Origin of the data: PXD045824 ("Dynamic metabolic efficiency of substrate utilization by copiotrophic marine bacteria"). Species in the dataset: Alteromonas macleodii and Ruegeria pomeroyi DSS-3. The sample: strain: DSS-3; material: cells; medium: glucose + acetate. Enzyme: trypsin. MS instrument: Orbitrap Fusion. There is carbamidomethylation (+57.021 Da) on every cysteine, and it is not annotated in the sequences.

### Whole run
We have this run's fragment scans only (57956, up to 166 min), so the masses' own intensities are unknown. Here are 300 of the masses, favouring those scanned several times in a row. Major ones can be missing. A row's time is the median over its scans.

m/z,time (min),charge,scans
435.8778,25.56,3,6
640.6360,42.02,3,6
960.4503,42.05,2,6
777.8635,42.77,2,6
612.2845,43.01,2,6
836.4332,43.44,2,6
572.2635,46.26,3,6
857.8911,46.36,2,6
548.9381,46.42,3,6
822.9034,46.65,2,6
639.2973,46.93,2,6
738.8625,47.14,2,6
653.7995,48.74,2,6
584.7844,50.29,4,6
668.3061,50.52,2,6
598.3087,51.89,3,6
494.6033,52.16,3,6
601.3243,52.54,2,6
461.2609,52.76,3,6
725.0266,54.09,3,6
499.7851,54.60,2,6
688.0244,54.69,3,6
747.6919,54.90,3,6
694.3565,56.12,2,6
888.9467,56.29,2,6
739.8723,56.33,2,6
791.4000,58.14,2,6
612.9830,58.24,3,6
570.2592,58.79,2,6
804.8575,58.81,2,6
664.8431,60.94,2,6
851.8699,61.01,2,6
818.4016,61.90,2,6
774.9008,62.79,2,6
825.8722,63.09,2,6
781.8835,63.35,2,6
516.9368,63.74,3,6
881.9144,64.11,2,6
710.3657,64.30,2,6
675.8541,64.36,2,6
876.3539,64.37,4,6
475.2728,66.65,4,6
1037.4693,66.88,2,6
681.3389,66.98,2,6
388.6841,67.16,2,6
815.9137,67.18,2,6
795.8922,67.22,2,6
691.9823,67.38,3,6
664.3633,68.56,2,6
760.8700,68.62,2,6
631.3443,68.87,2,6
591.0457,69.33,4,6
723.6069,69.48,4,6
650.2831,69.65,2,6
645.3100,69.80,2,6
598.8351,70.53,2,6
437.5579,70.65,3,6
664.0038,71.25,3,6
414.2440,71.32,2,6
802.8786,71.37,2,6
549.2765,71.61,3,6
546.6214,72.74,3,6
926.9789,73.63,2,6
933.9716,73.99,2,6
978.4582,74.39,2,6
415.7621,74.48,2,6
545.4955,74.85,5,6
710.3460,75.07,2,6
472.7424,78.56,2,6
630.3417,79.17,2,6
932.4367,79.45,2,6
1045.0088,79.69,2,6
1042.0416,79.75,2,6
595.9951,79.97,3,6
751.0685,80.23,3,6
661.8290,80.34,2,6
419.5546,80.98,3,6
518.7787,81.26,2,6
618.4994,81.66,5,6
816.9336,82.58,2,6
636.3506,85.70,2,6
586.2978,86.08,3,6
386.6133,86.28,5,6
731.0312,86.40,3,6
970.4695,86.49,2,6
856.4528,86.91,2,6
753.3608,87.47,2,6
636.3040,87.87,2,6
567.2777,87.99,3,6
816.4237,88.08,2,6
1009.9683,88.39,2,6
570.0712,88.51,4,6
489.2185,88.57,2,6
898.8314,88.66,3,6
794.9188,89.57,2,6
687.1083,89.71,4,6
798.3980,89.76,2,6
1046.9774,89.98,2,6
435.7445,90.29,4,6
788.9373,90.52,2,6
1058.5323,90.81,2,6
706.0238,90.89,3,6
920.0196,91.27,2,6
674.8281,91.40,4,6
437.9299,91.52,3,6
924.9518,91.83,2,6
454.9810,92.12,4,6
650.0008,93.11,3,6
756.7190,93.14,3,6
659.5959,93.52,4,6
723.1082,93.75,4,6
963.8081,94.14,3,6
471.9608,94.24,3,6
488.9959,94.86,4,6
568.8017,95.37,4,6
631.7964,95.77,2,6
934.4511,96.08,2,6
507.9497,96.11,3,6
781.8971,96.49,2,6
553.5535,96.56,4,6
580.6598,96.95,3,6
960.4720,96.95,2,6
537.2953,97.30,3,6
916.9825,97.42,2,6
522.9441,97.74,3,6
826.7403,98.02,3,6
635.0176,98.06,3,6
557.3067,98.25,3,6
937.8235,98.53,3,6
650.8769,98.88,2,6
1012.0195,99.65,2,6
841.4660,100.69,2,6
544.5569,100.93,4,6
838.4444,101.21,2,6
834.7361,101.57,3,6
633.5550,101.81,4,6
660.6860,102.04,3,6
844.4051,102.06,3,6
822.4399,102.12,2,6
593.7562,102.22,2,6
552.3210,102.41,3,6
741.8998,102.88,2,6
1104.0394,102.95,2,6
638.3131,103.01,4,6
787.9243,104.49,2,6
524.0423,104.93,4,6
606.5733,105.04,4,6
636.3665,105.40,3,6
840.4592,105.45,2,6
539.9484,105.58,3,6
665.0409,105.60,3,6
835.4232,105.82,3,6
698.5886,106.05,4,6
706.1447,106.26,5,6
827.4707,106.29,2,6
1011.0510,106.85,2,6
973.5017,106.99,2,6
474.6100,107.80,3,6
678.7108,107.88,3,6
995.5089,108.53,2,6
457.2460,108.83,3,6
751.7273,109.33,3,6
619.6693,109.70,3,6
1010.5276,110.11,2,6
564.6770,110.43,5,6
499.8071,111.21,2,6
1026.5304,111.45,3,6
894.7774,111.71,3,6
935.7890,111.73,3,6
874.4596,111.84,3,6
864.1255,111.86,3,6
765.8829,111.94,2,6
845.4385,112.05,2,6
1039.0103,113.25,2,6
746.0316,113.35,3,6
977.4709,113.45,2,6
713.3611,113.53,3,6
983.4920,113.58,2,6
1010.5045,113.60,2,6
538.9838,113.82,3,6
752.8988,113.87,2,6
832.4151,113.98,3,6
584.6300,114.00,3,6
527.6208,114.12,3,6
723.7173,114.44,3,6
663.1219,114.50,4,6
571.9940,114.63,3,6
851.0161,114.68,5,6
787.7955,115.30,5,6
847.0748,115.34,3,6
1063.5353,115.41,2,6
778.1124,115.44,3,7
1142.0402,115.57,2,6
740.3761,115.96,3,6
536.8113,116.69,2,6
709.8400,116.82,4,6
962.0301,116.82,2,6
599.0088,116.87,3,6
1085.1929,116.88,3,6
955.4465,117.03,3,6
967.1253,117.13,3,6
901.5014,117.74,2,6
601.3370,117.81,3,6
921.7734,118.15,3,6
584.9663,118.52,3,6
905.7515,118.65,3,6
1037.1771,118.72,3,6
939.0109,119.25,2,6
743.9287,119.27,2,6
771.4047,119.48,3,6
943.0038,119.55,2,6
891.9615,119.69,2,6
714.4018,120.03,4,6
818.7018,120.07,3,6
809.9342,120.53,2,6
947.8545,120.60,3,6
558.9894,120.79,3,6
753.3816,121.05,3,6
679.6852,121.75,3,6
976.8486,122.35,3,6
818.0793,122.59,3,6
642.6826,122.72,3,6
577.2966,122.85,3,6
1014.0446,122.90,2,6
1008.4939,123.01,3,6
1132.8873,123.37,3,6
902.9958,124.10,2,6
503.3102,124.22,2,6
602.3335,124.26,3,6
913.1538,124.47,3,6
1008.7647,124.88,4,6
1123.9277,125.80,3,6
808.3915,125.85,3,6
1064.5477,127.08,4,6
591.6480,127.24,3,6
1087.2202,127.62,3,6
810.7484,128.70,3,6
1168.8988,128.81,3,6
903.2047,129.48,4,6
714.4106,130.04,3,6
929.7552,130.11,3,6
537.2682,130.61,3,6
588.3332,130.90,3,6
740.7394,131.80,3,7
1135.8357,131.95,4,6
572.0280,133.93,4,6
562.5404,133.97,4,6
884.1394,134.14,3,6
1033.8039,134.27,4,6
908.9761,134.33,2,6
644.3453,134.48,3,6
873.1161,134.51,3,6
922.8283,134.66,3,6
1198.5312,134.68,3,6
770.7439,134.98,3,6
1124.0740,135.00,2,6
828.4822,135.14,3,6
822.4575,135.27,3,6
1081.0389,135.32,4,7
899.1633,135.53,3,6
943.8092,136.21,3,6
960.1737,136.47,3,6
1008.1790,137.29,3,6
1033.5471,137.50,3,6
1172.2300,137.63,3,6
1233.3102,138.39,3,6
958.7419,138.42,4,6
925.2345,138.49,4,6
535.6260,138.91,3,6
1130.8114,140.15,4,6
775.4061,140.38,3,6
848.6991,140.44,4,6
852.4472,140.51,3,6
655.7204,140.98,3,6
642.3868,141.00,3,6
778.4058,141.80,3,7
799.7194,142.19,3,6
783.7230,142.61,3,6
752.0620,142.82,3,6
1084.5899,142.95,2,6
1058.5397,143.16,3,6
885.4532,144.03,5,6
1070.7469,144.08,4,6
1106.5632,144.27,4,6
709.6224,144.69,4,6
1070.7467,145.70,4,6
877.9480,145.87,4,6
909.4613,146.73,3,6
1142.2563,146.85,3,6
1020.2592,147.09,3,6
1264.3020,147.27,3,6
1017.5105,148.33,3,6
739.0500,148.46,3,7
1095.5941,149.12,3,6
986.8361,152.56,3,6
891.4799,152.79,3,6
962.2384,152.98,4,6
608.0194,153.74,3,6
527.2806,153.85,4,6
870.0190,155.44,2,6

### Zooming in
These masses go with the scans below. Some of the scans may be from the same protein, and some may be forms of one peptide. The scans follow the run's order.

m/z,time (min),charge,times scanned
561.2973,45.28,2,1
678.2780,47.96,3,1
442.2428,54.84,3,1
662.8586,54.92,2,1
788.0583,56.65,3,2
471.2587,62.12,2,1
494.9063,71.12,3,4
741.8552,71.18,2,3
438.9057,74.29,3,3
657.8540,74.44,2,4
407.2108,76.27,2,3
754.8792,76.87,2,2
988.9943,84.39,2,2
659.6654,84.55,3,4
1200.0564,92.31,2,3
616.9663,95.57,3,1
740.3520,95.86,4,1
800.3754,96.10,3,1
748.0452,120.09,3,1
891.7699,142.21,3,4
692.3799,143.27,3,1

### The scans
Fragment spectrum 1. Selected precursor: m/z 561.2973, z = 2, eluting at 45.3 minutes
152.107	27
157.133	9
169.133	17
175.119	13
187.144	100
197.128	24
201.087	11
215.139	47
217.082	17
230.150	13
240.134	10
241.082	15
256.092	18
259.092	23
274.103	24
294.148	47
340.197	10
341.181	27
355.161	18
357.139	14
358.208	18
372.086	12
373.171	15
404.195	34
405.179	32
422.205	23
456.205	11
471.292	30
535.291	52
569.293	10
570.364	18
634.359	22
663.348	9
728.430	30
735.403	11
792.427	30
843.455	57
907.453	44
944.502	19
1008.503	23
Assignment: LTDGTVIQM[Oxidation]K
Reliability: 0.99
Alternatives: -
Identified fragments: 187.144 = a2; 197.128 = b2-H2O; 215.139 = b2; 217.082 = internal TD; 230.150 = y2-CH4SO; 256.092 = internal TDG-H2O; 274.103 = internal TDG; 294.148 = y2; 358.208 = y3-CH4SO; 373.171 = internal DGTV; 404.195 = y3-H2O; 405.179 = y3-NH3; 422.205 = y3; 471.292 = y4-CH4SO; 535.291 = y4; 569.293 = b6-H2O; 570.364 = y5-CH4SO; 634.359 = y5; 728.430 = y7-CH4SO; 735.403 = y6; 792.427 = y7; 843.455 = y8-CH4SO; 907.453 = y8; 944.502 = y9-CH4SO; 1008.503 = y9

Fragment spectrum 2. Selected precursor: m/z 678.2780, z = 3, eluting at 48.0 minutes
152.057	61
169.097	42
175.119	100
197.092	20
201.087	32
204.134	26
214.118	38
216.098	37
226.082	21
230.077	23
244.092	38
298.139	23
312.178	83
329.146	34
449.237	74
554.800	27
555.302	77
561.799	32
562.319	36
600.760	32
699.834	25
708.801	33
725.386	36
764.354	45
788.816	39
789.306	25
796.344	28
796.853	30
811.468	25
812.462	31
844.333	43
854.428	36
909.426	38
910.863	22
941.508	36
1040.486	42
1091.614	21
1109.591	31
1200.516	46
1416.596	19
Assignment: VNDQCSECGEEYLHHR
Reliability: 0.99
Alternatives: -
Identified fragments: 175.119 = y1; 197.092 = b2-NH3; 214.118 = b2; 216.098 = internal DQ-CO; 230.077 = internal ND; 244.092 = internal DQ; 312.178 = y2; 329.146 = b3; 449.237 = y3; 562.319 = y4; 600.760 = y9++; 708.801 = y11++; 725.386 = y5; 788.816 = y12++; 844.333 = y13-NH3++; 854.428 = y6; 1040.486 = y8; 1200.516 = y9; 1416.596 = y11

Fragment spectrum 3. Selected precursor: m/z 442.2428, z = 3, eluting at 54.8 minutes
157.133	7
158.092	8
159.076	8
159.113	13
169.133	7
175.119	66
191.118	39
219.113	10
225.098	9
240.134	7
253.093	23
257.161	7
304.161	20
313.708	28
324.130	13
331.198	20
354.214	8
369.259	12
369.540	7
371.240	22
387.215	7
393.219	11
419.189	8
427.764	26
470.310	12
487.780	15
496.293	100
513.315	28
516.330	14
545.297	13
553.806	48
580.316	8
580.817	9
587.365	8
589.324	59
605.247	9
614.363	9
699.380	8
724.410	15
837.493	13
Assignment: FADHLDRVPVR
Reliability: 0.99
Alternatives: -
Identified fragments: 158.092 = y1-NH3; 175.119 = y1; 191.118 = a2; 219.113 = b2; 225.098 = internal DH-CO; 253.093 = internal DH; 257.161 = y2-NH3; 313.708 = y5++; 324.130 = internal ADH; 331.198 = y8+++; 354.214 = y3-NH3; 369.540 = y9+++; 371.240 = y3; 393.219 = y10+++; 427.764 = y7++; 470.310 = y4; 487.780 = y8-NH3++; 496.293 = y8++; 545.297 = y9-NH3++; 553.806 = y9++; 580.316 = y10-H2O++; 580.817 = y10-NH3++; 589.324 = y10++; 724.410 = y6-NH3; 837.493 = y7-NH3

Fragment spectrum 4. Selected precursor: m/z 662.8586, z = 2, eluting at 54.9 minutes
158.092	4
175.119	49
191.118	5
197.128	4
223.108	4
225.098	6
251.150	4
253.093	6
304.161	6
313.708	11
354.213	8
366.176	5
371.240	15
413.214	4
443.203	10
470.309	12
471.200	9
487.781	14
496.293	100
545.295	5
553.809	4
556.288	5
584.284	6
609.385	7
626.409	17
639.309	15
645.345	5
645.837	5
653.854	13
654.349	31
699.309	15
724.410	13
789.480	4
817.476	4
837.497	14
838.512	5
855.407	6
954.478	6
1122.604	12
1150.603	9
The same neutral mass as scan 3, in a different charge state and at about the same time. Recurring here: that scan's y1, y3, y4, y5++, y8++ and y9++.
Assignment: FADHLDRVPVR
Reliability: 0.99
Alternatives: -
Identified fragments: 158.092 = y1-NH3; 175.119 = y1; 191.118 = a2; 197.128 = internal VP; 225.098 = internal DH-CO; 251.150 = internal HL; 253.093 = internal DH; 313.708 = y5++; 354.213 = y3-NH3; 366.176 = internal DHL; 371.240 = y3; 443.203 = a4; 470.309 = y4; 471.200 = b4; 487.781 = y8-NH3++; 496.293 = y8++; 545.295 = y9-NH3++; 553.809 = y9++; 556.288 = a5; 584.284 = b5; 609.385 = y5-NH3; 626.409 = y5; 653.854 = precursor-H2O++; 654.349 = precursor-NH3++; 699.309 = b6; 724.410 = y6-NH3; 837.497 = y7-NH3; 855.407 = b7; 954.478 = b8; 1122.604 = a10; 1150.603 = b10

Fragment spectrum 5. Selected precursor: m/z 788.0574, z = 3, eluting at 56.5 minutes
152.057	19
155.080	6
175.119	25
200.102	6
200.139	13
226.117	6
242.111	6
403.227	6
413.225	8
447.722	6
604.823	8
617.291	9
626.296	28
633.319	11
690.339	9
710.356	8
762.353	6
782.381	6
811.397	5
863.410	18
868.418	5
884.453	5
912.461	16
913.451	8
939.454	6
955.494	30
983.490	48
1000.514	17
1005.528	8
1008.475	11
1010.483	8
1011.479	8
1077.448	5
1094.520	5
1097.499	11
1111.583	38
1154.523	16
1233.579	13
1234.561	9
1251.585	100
Assignment: AQGRPAETTAKPGSFTETELDR
Reliability: 0.99
Alternatives: -
Identified fragments: 155.080 = internal PG; 175.119 = y1; 200.102 = b2; 200.139 = internal AK; 242.111 = internal PGS; 403.227 = y3; 413.225 = b4; 447.722 = b9-H2O++; 604.823 = b12++; 617.291 = y11-H2O++; 626.296 = y11++; 633.319 = y5; 690.339 = y12++; 710.356 = b7; 762.353 = y6; 782.381 = precursor-NH3+++; 811.397 = b8; 863.410 = y7; 884.453 = a9; 912.461 = b9; 955.494 = a10; 983.490 = b10; 1010.483 = y8; 1011.479 = y8 isotope; 1094.520 = b21++; 1097.499 = y9; 1111.583 = b11; 1154.523 = y10; 1233.579 = y11-H2O; 1234.561 = y11-NH3; 1251.585 = y11

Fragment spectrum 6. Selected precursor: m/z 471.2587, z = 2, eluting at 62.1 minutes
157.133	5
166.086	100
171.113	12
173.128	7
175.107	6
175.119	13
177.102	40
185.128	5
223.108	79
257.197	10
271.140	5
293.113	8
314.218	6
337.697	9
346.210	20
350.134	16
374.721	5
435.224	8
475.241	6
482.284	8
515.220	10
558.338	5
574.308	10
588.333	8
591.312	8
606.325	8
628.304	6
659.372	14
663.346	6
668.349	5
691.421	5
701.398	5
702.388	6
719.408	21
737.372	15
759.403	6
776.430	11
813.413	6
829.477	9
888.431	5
Assignment: KKYEGLGF
Reliability: 0.99
Alternatives: -
Identified fragments: 166.086 = y1; 171.113 = internal GL; 223.108 = y2; 257.197 = b2; 293.113 = internal YE; 350.134 = internal YEG; 606.325 = b5; 701.398 = b6-H2O; 702.388 = b6-NH3; 719.408 = b6; 759.403 = b7-NH3; 776.430 = b7; 813.413 = y7

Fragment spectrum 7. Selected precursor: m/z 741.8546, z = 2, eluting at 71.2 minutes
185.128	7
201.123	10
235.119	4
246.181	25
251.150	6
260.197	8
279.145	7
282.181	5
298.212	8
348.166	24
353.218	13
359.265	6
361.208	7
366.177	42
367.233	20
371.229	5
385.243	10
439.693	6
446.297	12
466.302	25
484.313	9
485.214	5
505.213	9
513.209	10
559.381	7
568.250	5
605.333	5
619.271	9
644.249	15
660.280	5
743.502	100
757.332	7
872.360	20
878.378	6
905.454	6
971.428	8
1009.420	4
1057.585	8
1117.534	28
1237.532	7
Assignment: DIHPDYHMIDVK
Reliability: 0.99
Alternatives: -
Identified fragments: 201.123 = a2; 246.181 = y2; 348.166 = b3-H2O; 361.208 = y3; 366.177 = b3; 439.693 = b7++; 505.213 = b8++; 513.209 = internal HPDY; 605.333 = y5; 619.271 = b10++; 644.249 = internal PDYHM; 757.332 = internal PDYHMI; 878.378 = b7; 905.454 = y7; 1009.420 = b8; 1117.534 = y9; 1237.532 = b10

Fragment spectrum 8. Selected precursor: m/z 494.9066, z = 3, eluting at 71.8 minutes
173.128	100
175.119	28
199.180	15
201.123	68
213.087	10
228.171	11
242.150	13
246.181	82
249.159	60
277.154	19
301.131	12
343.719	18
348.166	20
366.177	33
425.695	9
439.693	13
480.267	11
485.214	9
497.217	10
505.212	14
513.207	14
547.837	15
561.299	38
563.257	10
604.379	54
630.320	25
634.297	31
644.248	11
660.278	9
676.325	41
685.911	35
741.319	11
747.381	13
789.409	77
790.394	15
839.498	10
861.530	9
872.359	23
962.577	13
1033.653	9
The same neutral mass as scan 7, at another charge. Shared peaks include that scan's b3, b7++, b8++ and y2.
Assignment: DIHPDYHMIDVK
Reliability: 0.90
Alternatives: -
Identified fragments: 201.123 = a2; 228.171 = y2-H2O; 246.181 = y2; 348.166 = b3-H2O; 366.177 = b3; 439.693 = b7++; 497.217 = internal HMID; 505.212 = b8++; 513.207 = internal HPDY; 644.248 = internal PDYHM; 741.319 = b6
Another precursor seems to contribute: AGLIALCDR, charge 2, m/z 494.77; its peaks: 175.119 = y1; 242.150 = b3; 563.257 = y4; 634.297 = y5; 747.381 = y6

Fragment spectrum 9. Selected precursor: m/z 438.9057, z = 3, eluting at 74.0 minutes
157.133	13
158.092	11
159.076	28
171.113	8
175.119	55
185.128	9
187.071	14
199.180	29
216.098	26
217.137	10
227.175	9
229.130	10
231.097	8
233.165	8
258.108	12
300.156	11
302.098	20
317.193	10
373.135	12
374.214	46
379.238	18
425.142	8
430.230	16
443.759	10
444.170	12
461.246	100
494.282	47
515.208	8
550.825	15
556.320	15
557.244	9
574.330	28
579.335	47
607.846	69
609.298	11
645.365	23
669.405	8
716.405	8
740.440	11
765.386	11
Assignment: LIADDAAALSGAAR
Reliability: 0.99
Alternatives: -
Identified fragments: 157.133 = internal IA-CO; 158.092 = y1-NH3; 159.076 = internal AD-CO; 175.119 = y1; 185.128 = internal IA; 187.071 = internal AD; 199.180 = a2; 216.098 = internal SGA; 227.175 = b2; 229.130 = y2-NH3; 258.108 = internal DAA; 300.156 = internal IAD; 302.098 = internal ADD; 317.193 = y3; 373.135 = internal ADDA; 374.214 = y4; 461.246 = y5; 556.320 = y6-H2O; 574.330 = y6; 645.365 = y7; 716.405 = y8

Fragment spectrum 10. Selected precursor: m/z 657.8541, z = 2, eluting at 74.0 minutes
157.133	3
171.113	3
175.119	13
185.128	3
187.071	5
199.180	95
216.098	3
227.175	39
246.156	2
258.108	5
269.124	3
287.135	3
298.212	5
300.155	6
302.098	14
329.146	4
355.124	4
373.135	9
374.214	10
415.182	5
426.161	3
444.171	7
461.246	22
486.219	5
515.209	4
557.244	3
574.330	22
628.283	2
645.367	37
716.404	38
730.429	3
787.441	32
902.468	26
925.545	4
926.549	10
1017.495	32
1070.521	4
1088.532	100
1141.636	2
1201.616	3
Same neutral mass as scan 9, in a different charge state and at about the same time. Recurring here: scan 9's b2, y1, y4, y5, y6, y7 and y8.
Assignment: LIADDAAALSGAAR
Reliability: 0.99
Alternatives: -
Identified fragments: 157.133 = internal IA-CO; 175.119 = y1; 185.128 = internal IA; 187.071 = internal AD; 199.180 = a2; 216.098 = internal SGA; 227.175 = b2; 246.156 = y2; 258.108 = internal DAA; 287.135 = internal SGAA; 298.212 = b3; 300.155 = internal IAD; 302.098 = internal ADD; 329.146 = internal DAAA; 373.135 = internal ADDA; 374.214 = y4; 415.182 = internal IADD; 461.246 = y5; 574.330 = y6; 645.367 = y7; 716.404 = y8; 787.441 = y9; 902.468 = y10; 1017.495 = y11; 1070.521 = y12-H2O; 1088.532 = y12; 1201.616 = y13

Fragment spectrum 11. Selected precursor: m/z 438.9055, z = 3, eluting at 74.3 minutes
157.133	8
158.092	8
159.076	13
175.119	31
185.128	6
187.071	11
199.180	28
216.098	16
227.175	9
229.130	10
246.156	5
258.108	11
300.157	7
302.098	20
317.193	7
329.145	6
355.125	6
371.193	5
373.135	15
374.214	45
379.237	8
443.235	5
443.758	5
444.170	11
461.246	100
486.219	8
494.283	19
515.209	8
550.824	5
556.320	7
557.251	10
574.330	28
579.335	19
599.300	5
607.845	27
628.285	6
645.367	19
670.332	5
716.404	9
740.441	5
Same precursor as scan 9 and at about the same time. The peaks in common include scan 9's b2, y1, y3, y4, y5, y6, y7 and y8.
Assignment: LIADDAAALSGAAR
Reliability: 0.99
Alternatives: -
Identified fragments: 157.133 = internal IA-CO; 158.092 = y1-NH3; 159.076 = internal AD-CO; 175.119 = y1; 185.128 = internal IA; 187.071 = internal AD; 199.180 = a2; 216.098 = internal SGA; 227.175 = b2; 229.130 = y2-NH3; 246.156 = y2; 258.108 = internal DAA; 300.157 = internal IAD; 302.098 = internal ADD; 317.193 = y3; 329.145 = internal DAAA; 373.135 = internal ADDA; 374.214 = y4; 443.235 = y5-H2O; 461.246 = y5; 556.320 = y6-H2O; 574.330 = y6; 599.300 = b6; 645.367 = y7; 716.404 = y8

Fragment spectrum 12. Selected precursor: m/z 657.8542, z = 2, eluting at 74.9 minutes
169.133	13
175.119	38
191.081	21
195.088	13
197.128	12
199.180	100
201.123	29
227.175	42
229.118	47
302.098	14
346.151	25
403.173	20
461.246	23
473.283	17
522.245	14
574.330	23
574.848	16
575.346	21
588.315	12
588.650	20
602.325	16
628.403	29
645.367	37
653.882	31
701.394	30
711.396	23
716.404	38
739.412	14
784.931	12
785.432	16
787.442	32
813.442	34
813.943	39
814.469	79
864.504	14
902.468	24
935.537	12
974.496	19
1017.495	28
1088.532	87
Same precursor as scan 10. Recurring here: scan 10's y5, y6, y7, y8, y9, y10, y11 and y12.
Assignment: LIADDAAALSGAAR
Reliability: 0.99
Alternatives: -
Identified fragments: 175.119 = y1; 199.180 = a2; 201.123 = internal LS; 227.175 = b2; 302.098 = internal ADD; 461.246 = y5; 574.330 = y6; 645.367 = y7; 716.404 = y8; 787.442 = y9; 902.468 = y10; 1017.495 = y11; 1088.532 = y12

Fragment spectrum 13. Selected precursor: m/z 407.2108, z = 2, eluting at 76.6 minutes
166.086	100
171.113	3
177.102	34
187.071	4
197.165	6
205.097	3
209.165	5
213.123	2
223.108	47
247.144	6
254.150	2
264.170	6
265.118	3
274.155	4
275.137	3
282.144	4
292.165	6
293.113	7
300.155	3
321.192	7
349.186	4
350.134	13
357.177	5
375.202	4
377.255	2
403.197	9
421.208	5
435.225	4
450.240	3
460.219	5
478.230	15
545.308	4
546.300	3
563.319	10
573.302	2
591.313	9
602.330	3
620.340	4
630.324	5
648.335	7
Against scan 6, the neutral mass is about 128.10 Da lighter. Recurring here: that scan's y1 and y2. Shifted by that mass: scan 6's b5 to 478.230 (b4 here), b6 to 591.313 (b5 here), b7 to 648.335 (b6 here).
Assignment: KYEGLGF
Reliability: 0.99
Alternatives: -
Identified fragments: 166.086 = y1; 171.113 = internal GL; 187.071 = internal EG; 205.097 = y2-H2O; 223.108 = y2; 264.170 = a2; 265.118 = internal YE-CO; 274.155 = b2-H2O; 275.137 = b2-NH3; 282.144 = internal EGL-H2O; 292.165 = b2; 293.113 = internal YE; 300.155 = internal EGL; 350.134 = internal YEG; 357.177 = internal EGLG; 375.202 = y4-H2O; 403.197 = b3-H2O; 421.208 = b3; 460.219 = b4-H2O; 478.230 = b4; 563.319 = a5; 573.302 = b5-H2O; 591.313 = b5; 620.340 = a6; 630.324 = b6-H2O; 648.335 = b6

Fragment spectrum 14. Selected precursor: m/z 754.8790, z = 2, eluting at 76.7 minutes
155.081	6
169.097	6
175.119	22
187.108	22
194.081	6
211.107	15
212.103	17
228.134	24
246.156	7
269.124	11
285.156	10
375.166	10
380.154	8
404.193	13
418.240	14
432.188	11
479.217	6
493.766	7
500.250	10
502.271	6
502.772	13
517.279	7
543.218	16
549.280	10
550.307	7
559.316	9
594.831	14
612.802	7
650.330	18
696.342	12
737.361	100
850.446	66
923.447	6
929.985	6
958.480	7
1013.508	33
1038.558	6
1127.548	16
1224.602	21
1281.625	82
Assignment: VQGPNYISTMGSVR
Reliability: 0.99
Alternatives: -
Identified fragments: 155.081 = internal GP; 169.097 = internal SV-H2O; 175.119 = y1; 187.108 = internal SV; 211.107 = b2-NH3; 212.103 = internal PN; 228.134 = b2; 269.124 = internal GPN; 285.156 = b3; 375.166 = internal PNY; 418.240 = y4; 432.188 = internal GPNY; 549.280 = y5; 612.802 = y11++; 650.330 = y6; 696.342 = y13-H2O++; 737.361 = y7; 850.446 = y8; 1013.508 = y9; 1127.548 = y10; 1224.602 = y11; 1281.625 = y12

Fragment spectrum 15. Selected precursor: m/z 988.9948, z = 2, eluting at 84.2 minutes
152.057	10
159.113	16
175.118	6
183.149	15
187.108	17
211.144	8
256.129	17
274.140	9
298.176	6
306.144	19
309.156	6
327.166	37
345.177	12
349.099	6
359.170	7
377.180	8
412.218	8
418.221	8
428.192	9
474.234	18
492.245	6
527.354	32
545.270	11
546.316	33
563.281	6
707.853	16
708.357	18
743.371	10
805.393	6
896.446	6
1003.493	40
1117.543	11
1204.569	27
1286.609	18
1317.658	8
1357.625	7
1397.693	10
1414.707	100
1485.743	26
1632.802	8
Assignment: SVSAFAPISNPTGSDWGRK
Reliability: 0.99
Alternatives: -
Identified fragments: 159.113 = a2; 183.149 = internal PI-CO; 187.108 = b2; 211.144 = internal PI; 256.129 = b3-H2O; 274.140 = b3; 298.176 = internal PIS; 306.144 = internal SAF; 327.166 = b4-H2O; 345.177 = b4; 377.180 = internal SAFA; 412.218 = internal PISN; 474.234 = b5-H2O; 492.245 = b5; 545.270 = b6-H2O; 546.316 = y4; 563.281 = b6; 707.853 = y13++; 708.357 = y13++ isotope; 743.371 = y14++; 805.393 = y7; 1003.493 = y9; 1117.543 = y10; 1204.569 = y11; 1317.658 = y12; 1397.693 = y13-NH3; 1414.707 = y13; 1485.743 = y14; 1632.802 = y15

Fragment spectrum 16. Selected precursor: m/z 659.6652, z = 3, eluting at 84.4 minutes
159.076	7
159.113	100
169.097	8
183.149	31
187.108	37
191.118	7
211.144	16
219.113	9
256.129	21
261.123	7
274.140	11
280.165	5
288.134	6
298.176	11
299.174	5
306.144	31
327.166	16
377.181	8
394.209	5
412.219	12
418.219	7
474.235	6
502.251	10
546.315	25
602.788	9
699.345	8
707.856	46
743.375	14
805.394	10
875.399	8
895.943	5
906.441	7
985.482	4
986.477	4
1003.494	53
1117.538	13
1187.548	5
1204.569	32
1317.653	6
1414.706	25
Same neutral mass as scan 15, at another charge and at about the same time. The peaks in common include that scan's y7, y9, y10, y11, y12, y13, y13++ and y14++.
Assignment: SVSAFAPISNPTGSDWGRK
Reliability: 0.99
Alternatives: -
Identified fragments: 159.076 = internal SA; 159.113 = a2; 169.097 = b2-H2O; 183.149 = internal PI-CO; 187.108 = b2; 191.118 = internal AF-CO; 211.144 = internal PI; 219.113 = internal AF; 256.129 = b3-H2O; 274.140 = b3; 280.165 = internal PIS-H2O; 288.134 = internal SAF-H2O; 298.176 = internal PIS; 306.144 = internal SAF; 327.166 = b4-H2O; 377.181 = internal SAFA; 412.219 = internal PISN; 474.235 = b5-H2O; 502.251 = y9++; 546.315 = y4; 602.788 = y11++; 699.345 = y13-NH3++; 707.856 = y13++; 743.375 = y14++; 805.394 = y7; 895.943 = y17++; 906.441 = y8; 985.482 = y9-H2O; 986.477 = y9-NH3; 1003.494 = y9; 1117.538 = y10; 1187.548 = y11-NH3; 1204.569 = y11; 1317.653 = y12; 1414.706 = y13

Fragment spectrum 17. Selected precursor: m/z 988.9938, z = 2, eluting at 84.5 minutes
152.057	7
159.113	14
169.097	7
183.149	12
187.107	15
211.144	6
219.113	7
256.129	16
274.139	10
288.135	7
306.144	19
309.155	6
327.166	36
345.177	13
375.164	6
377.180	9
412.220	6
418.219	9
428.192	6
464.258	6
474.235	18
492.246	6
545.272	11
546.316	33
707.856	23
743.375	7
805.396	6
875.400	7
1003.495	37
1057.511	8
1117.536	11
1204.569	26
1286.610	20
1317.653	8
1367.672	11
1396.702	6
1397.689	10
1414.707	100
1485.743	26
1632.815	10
The same neutral mass as scan 16, at another charge and at about the same time. The peaks in common include scan 16's y7, y9, y10, y11, y12, y13, y13++ and y14++.
Assignment: SVSAFAPISNPTGSDWGRK
Reliability: 0.99
Alternatives: -
Identified fragments: 159.113 = a2; 169.097 = b2-H2O; 183.149 = internal PI-CO; 187.107 = b2; 211.144 = internal PI; 219.113 = internal AF; 256.129 = b3-H2O; 274.139 = b3; 288.135 = internal SAF-H2O; 306.144 = internal SAF; 327.166 = b4-H2O; 345.177 = b4; 377.180 = internal SAFA; 412.220 = internal PISN; 474.235 = b5-H2O; 492.246 = b5; 545.272 = b6-H2O; 546.316 = y4; 707.856 = y13++; 743.375 = y14++; 805.396 = y7; 1003.495 = y9; 1117.536 = y10; 1204.569 = y11; 1317.653 = y12; 1396.702 = y13-H2O; 1397.689 = y13-NH3; 1414.707 = y13; 1485.743 = y14; 1632.815 = y15

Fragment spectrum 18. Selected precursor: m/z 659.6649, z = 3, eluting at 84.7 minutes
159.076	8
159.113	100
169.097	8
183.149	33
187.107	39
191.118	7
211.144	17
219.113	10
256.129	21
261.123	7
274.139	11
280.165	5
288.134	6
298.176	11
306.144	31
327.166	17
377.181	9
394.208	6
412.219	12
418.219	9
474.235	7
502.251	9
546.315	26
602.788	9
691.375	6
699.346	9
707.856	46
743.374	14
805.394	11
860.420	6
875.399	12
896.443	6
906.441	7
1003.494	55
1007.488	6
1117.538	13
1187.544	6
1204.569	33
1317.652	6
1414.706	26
Same neutral mass as scan 17, in a different charge state and at about the same time. Shared peaks include that scan's y7, y9, y10, y11, y12, y13, y13++ and y14++.
Assignment: SVSAFAPISNPTGSDWGRK
Reliability: 0.99
Alternatives: -
Identified fragments: 159.076 = internal SA; 159.113 = a2; 169.097 = b2-H2O; 183.149 = internal PI-CO; 187.107 = b2; 191.118 = internal AF-CO; 211.144 = internal PI; 219.113 = internal AF; 256.129 = b3-H2O; 274.139 = b3; 280.165 = internal PIS-H2O; 288.134 = internal SAF-H2O; 298.176 = internal PIS; 306.144 = internal SAF; 327.166 = b4-H2O; 377.181 = internal SAFA; 412.219 = internal PISN; 474.235 = b5-H2O; 502.251 = y9++; 546.315 = y4; 602.788 = y11++; 699.346 = y13-NH3++; 707.856 = y13++; 743.374 = y14++; 805.394 = y7; 906.441 = y8; 1003.494 = y9; 1117.538 = y10; 1187.544 = y11-NH3; 1204.569 = y11; 1317.652 = y12; 1414.706 = y13

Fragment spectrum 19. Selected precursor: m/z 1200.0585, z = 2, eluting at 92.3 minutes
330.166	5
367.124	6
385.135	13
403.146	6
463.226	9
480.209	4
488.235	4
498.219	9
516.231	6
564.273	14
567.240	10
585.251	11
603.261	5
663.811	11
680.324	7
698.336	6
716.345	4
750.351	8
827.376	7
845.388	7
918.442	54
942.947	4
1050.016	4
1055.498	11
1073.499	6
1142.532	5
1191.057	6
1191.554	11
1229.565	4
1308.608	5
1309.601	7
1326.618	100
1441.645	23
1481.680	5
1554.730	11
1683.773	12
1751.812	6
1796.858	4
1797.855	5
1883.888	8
Assignment: EGDTLSLEIDPSSHPAWTGGSSR
Reliability: 0.99
Alternatives: -
Identified fragments: 330.166 = internal DTL; 385.135 = b4-H2O; 403.146 = b4; 463.226 = y5; 488.235 = a5; 498.219 = b5-H2O; 516.231 = b5; 564.273 = y6; 585.251 = b6-H2O; 603.261 = b6; 663.811 = y13++; 698.336 = b7-H2O; 716.345 = b7; 750.351 = y7; 827.376 = b8-H2O; 845.388 = b8; 918.442 = y9; 1055.498 = y10; 1073.499 = b10; 1142.532 = y11; 1191.057 = precursor-H2O++; 1191.554 = precursor-NH3++; 1229.565 = y12; 1308.608 = y13-H2O; 1309.601 = y13-NH3; 1326.618 = y13; 1441.645 = y14; 1481.680 = b14; 1554.730 = y15; 1683.773 = y16; 1796.858 = y17; 1797.855 = y17 isotope; 1883.888 = y18

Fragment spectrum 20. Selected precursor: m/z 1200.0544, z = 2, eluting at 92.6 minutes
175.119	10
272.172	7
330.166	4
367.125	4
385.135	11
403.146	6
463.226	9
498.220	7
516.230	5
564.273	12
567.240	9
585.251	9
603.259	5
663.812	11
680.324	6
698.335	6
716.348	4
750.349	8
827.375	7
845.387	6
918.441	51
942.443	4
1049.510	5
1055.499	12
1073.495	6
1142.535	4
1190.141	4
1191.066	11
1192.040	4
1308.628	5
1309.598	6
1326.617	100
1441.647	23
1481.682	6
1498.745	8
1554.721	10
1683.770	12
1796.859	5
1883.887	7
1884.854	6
The same precursor as scan 19 and at about the same time. Shared peaks include that scan's y11, y13, y13++, y14, y15, y16, y17 and y18.
Assignment: EGDTLSLEIDPSSHPAWTGGSSR
Reliability: 0.99
Alternatives: -
Identified fragments: 175.119 = y1; 330.166 = internal DTL; 385.135 = b4-H2O; 403.146 = b4; 463.226 = y5; 498.220 = b5-H2O; 516.230 = b5; 564.273 = y6; 585.251 = b6-H2O; 603.259 = b6; 663.812 = y13++; 698.335 = b7-H2O; 716.348 = b7; 750.349 = y7; 827.375 = b8-H2O; 845.387 = b8; 918.441 = y9; 942.443 = y18++; 1049.510 = y20++; 1055.499 = y10; 1073.495 = b10; 1142.535 = y11; 1309.598 = y13-NH3; 1326.617 = y13; 1441.647 = y14; 1481.682 = b14; 1554.721 = y15; 1683.770 = y16; 1796.859 = y17; 1883.887 = y18

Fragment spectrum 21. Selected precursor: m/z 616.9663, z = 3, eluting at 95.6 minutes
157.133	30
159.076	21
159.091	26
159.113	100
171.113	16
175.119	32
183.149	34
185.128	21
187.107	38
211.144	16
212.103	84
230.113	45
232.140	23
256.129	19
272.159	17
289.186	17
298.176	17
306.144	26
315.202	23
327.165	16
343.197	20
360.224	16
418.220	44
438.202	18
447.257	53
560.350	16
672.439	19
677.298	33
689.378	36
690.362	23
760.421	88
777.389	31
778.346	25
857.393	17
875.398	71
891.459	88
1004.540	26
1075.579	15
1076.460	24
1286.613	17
Relative to scan 18, the neutral mass is about 128.10 Da lighter. The peaks in common include that scan's b2. Shifted by that mass, divided by the ion's charge: that scan's y4 to 418.220 (y3 here), y7 to 677.298 (y6 here), y8 to 778.346 (y7 here), y9 to 875.398 (y8 here), y9++ to 438.202 (y8++ here).
Assignment: SVSAFAPISNPTGSDWGR
Reliability: 0.99
Alternatives: -
Identified fragments: 159.091 = imm(W); 159.113 = a2; 175.119 = y1; 187.107 = b2; 232.140 = y2; 256.129 = b3-H2O; 298.176 = internal PIS; 306.144 = internal SAF; 327.165 = b4-H2O; 418.220 = y3; 438.202 = y8++; 677.298 = y6; 778.346 = y7; 857.393 = y8-H2O; 875.398 = y8; 1286.613 = y12

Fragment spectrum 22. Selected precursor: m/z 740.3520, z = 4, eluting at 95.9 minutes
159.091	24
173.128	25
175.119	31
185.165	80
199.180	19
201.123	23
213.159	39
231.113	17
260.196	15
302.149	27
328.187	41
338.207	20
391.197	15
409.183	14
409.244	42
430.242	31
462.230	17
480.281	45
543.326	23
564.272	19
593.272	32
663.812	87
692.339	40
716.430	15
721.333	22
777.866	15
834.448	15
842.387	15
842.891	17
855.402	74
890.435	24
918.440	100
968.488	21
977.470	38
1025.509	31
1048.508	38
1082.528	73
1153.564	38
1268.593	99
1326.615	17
Relative to scan 19, the neutral mass is about 559.28 Da heavier. Recurring here: that scan's y6, y9, y13 and y13++.
Assignment: STWGKEGDTLSLEIDPSSHPAWTGGSSR
Reliability: 0.90
Alternatives: -
Identified fragments: 159.091 = imm(W); 175.119 = y1; 409.183 = internal PSSH; 564.272 = y6; 663.812 = y13++; 777.866 = y15++; 842.387 = y16++; 842.891 = y16++ isotope; 918.440 = y9; 1268.593 = b24-NH3++; 1326.615 = y13

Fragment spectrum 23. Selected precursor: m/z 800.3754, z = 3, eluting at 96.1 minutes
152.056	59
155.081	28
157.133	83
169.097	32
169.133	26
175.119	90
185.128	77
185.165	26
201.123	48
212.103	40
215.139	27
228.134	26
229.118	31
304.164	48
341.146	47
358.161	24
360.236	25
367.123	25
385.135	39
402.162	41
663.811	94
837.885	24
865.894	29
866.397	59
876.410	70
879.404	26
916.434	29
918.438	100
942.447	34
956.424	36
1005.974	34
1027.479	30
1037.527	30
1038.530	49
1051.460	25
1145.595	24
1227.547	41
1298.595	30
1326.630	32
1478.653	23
Same neutral mass as scan 19, at another charge, but 4 min later. Shared peaks include scan 19's y9, y13 and y13++.
Assignment: EGDTLSLEIDPSSHPAWTGGSSR
Reliability: 0.60
Alternatives: -
Identified fragments: 175.119 = y1; 358.161 = internal EID; 385.135 = b4-H2O; 663.811 = y13++; 918.438 = y9; 942.447 = y18++; 1326.630 = y13

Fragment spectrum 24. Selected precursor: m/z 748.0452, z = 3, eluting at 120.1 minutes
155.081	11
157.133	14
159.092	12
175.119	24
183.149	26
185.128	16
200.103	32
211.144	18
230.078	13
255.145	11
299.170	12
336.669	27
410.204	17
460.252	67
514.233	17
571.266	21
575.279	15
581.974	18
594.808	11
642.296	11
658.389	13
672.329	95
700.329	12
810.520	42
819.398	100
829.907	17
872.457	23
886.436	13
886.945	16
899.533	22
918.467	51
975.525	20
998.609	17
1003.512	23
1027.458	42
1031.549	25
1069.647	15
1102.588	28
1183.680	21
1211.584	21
Assignment: AGAQGWAAEQGIALVFPDTSPR
Reliability: 0.99
Alternatives: -
Identified fragments: 157.133 = internal IA-CO; 159.092 = imm(W); 175.119 = y1; 185.128 = internal IA; 200.103 = b3; 255.145 = y2-NH3; 299.170 = internal QGI; 336.669 = y6++; 410.204 = y7++; 460.252 = y4; 571.266 = b6; 575.279 = y5; 642.296 = b7; 672.329 = y6; 819.398 = y7; 918.467 = y8; 1027.458 = b11; 1031.549 = y9; 1102.588 = y10; 1211.584 = b13

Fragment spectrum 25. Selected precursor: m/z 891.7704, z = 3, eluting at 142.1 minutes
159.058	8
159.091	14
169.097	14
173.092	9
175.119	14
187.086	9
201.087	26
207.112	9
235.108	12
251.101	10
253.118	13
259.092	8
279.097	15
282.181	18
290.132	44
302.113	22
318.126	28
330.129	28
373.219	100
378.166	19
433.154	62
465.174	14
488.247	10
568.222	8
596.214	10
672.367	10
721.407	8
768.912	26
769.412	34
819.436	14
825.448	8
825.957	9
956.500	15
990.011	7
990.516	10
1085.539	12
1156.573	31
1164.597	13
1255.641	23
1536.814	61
Assignment: MWDYVAEELPALVAEHFAIDPTR
Reliability: 0.99
Alternatives: -
Identified fragments: 159.091 = imm(W); 169.097 = internal PA; 173.092 = internal AE-CO; 175.119 = y1; 201.087 = internal AE; 251.101 = internal DY-CO; 259.092 = internal EE; 279.097 = internal DY; 282.181 = internal LPA; 290.132 = a2; 302.113 = internal WD; 318.126 = b2; 330.129 = internal AEE; 373.219 = y3; 378.166 = internal DYV; 433.154 = b3; 465.174 = internal WDY; 488.247 = y4; 568.222 = a4; 596.214 = b4; 672.367 = y6; 768.912 = y14++; 769.412 = y14++ isotope; 819.436 = y7; 825.448 = y15++; 956.500 = y8; 990.011 = y18++; 990.516 = y18++ isotope; 1085.539 = y9; 1156.573 = y10; 1255.641 = y11; 1536.814 = y14

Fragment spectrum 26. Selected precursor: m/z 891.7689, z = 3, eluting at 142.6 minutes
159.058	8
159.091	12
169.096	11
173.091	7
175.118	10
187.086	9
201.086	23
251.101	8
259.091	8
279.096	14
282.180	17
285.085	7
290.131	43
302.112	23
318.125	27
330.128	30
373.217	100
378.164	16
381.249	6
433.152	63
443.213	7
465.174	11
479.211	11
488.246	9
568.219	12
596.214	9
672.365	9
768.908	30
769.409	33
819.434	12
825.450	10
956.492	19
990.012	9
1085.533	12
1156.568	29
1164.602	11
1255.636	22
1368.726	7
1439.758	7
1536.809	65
Same precursor as scan 25. The peaks in common include scan 25's y8, y9, y10, y11, y14, y14++, y15++ and y18++.
Assignment: MWDYVAEELPALVAEHFAIDPTR
Reliability: 0.99
Alternatives: -
Identified fragments: 159.091 = imm(W); 169.096 = internal PA; 173.091 = internal AE-CO; 175.118 = y1; 201.086 = internal AE; 251.101 = internal DY-CO; 259.091 = internal EE; 279.096 = internal DY; 282.180 = internal LPA; 290.131 = a2; 302.112 = internal WD; 318.125 = b2; 330.128 = internal AEE; 373.217 = y3; 378.164 = internal DYV; 381.249 = internal PALV; 433.152 = b3; 443.213 = internal AEEL; 465.174 = internal WDY; 488.246 = y4; 568.219 = a4; 596.214 = b4; 672.365 = y6; 768.908 = y14++; 769.409 = y14++ isotope; 819.434 = y7; 825.450 = y15++; 956.492 = y8; 990.012 = y18++; 1085.533 = y9; 1156.568 = y10; 1255.636 = y11; 1368.726 = y12; 1439.758 = y13; 1536.809 = y14

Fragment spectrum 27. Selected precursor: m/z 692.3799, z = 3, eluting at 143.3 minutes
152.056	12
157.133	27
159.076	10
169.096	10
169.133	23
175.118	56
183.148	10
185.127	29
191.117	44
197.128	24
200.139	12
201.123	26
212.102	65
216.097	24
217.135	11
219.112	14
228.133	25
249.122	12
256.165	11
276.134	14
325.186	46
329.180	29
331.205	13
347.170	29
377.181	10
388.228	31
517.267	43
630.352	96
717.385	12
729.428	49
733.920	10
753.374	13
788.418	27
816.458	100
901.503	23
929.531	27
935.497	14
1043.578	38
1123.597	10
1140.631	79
Assignment: AFQLTNLFPNLSVLENVR
Reliability: 0.99
Alternatives: -
Identified fragments: 175.118 = y1; 191.117 = a2; 200.139 = internal NL-CO; 201.123 = internal LS; 212.102 = internal PN; 216.097 = internal TN; 219.112 = b2; 228.133 = internal NL; 276.134 = internal FQ; 325.186 = internal PNL; 329.180 = internal LTN; 347.170 = b3; 388.228 = y3; 517.267 = y4; 630.352 = y5; 729.428 = y6; 788.418 = b7; 816.458 = y7; 929.531 = y8; 935.497 = b8; 1043.578 = y9; 1123.597 = y10-NH3; 1140.631 = y10

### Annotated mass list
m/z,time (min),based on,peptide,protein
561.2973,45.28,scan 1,LTDGTVIQM[Oxidation]K,rpmE
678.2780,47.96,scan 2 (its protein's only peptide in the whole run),VNDQCSECGEEYLHHR,Zinc-finger protein (Q5LPU1) (rests on one peptide)
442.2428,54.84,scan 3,FADHLDRVPVR,"Glucokinase, putative (Q5LV38)"
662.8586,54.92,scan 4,FADHLDRVPVR,"Glucokinase, putative (Q5LV38)"
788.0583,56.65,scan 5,AQGRPAETTAKPGSFTETELDR,Molybdopterin-synthase adenylyltransferase (Q5LWD2)
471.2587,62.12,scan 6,KKYEGLGF,rpmE
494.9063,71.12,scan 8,DIHPDYHMIDVK,rpmE
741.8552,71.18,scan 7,DIHPDYHMIDVK,rpmE
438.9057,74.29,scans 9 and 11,LIADDAAALSGAAR,"Glucokinase, putative (Q5LV38)"
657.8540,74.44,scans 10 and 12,LIADDAAALSGAAR,"Glucokinase, putative (Q5LV38)"
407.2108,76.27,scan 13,KYEGLGF,rpmE
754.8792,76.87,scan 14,VQGPNYISTMGSVR,ccmF
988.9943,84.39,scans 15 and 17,SVSAFAPISNPTGSDWGRK,S-formylglutathione hydrolase (Q5LLU2)
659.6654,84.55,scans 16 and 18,SVSAFAPISNPTGSDWGRK,S-formylglutathione hydrolase (Q5LLU2)
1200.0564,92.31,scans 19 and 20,EGDTLSLEIDPSSHPAWTGGSSR,rpmE
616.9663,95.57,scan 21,SVSAFAPISNPTGSDWGR,S-formylglutathione hydrolase (Q5LLU2)
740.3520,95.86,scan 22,STWGKEGDTLSLEIDPSSHPAWTGGSSR,rpmE
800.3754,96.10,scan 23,EGDTLSLEIDPSSHPAWTGGSSR (uncertain),"rpmE, if the peptide is right"
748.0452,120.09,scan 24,AGAQGWAAEQGIALVFPDTSPR,S-formylglutathione hydrolase (Q5LLU2)
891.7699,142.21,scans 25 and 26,MWDYVAEELPALVAEHFAIDPTR,S-formylglutathione hydrolase (Q5LLU2)
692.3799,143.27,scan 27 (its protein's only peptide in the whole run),AFQLTNLFPNLSVLENVR,"Branched-chain amino acid ABC transporter, ATP-binding protein (Q5LM58) (rests on one peptide)"

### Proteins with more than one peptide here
- Scans 1, 6, 7, 8, 13, 19, 20 and 22: 6 peptides of Large ribosomal subunit protein bL31 (rpmE, Q5LNE9). These scans cover residues 4-53 and 66-73 of its 73 residues. Scan 23 may belong here too.
- Scans 3, 4, 9, 10, 11 and 12: 2 peptides of Glucokinase, putative (SPO0864, Q5LV38). These scans cover residues 277-301 of its 307 residues.
- Scans 15, 16, 17, 18, 21, 24, 25 and 26: 4 peptides of S-formylglutathione hydrolase (SPO3829, Q5LLU2). These scans cover residues 64-85, 118-140 and 166-184 of its 278 residues.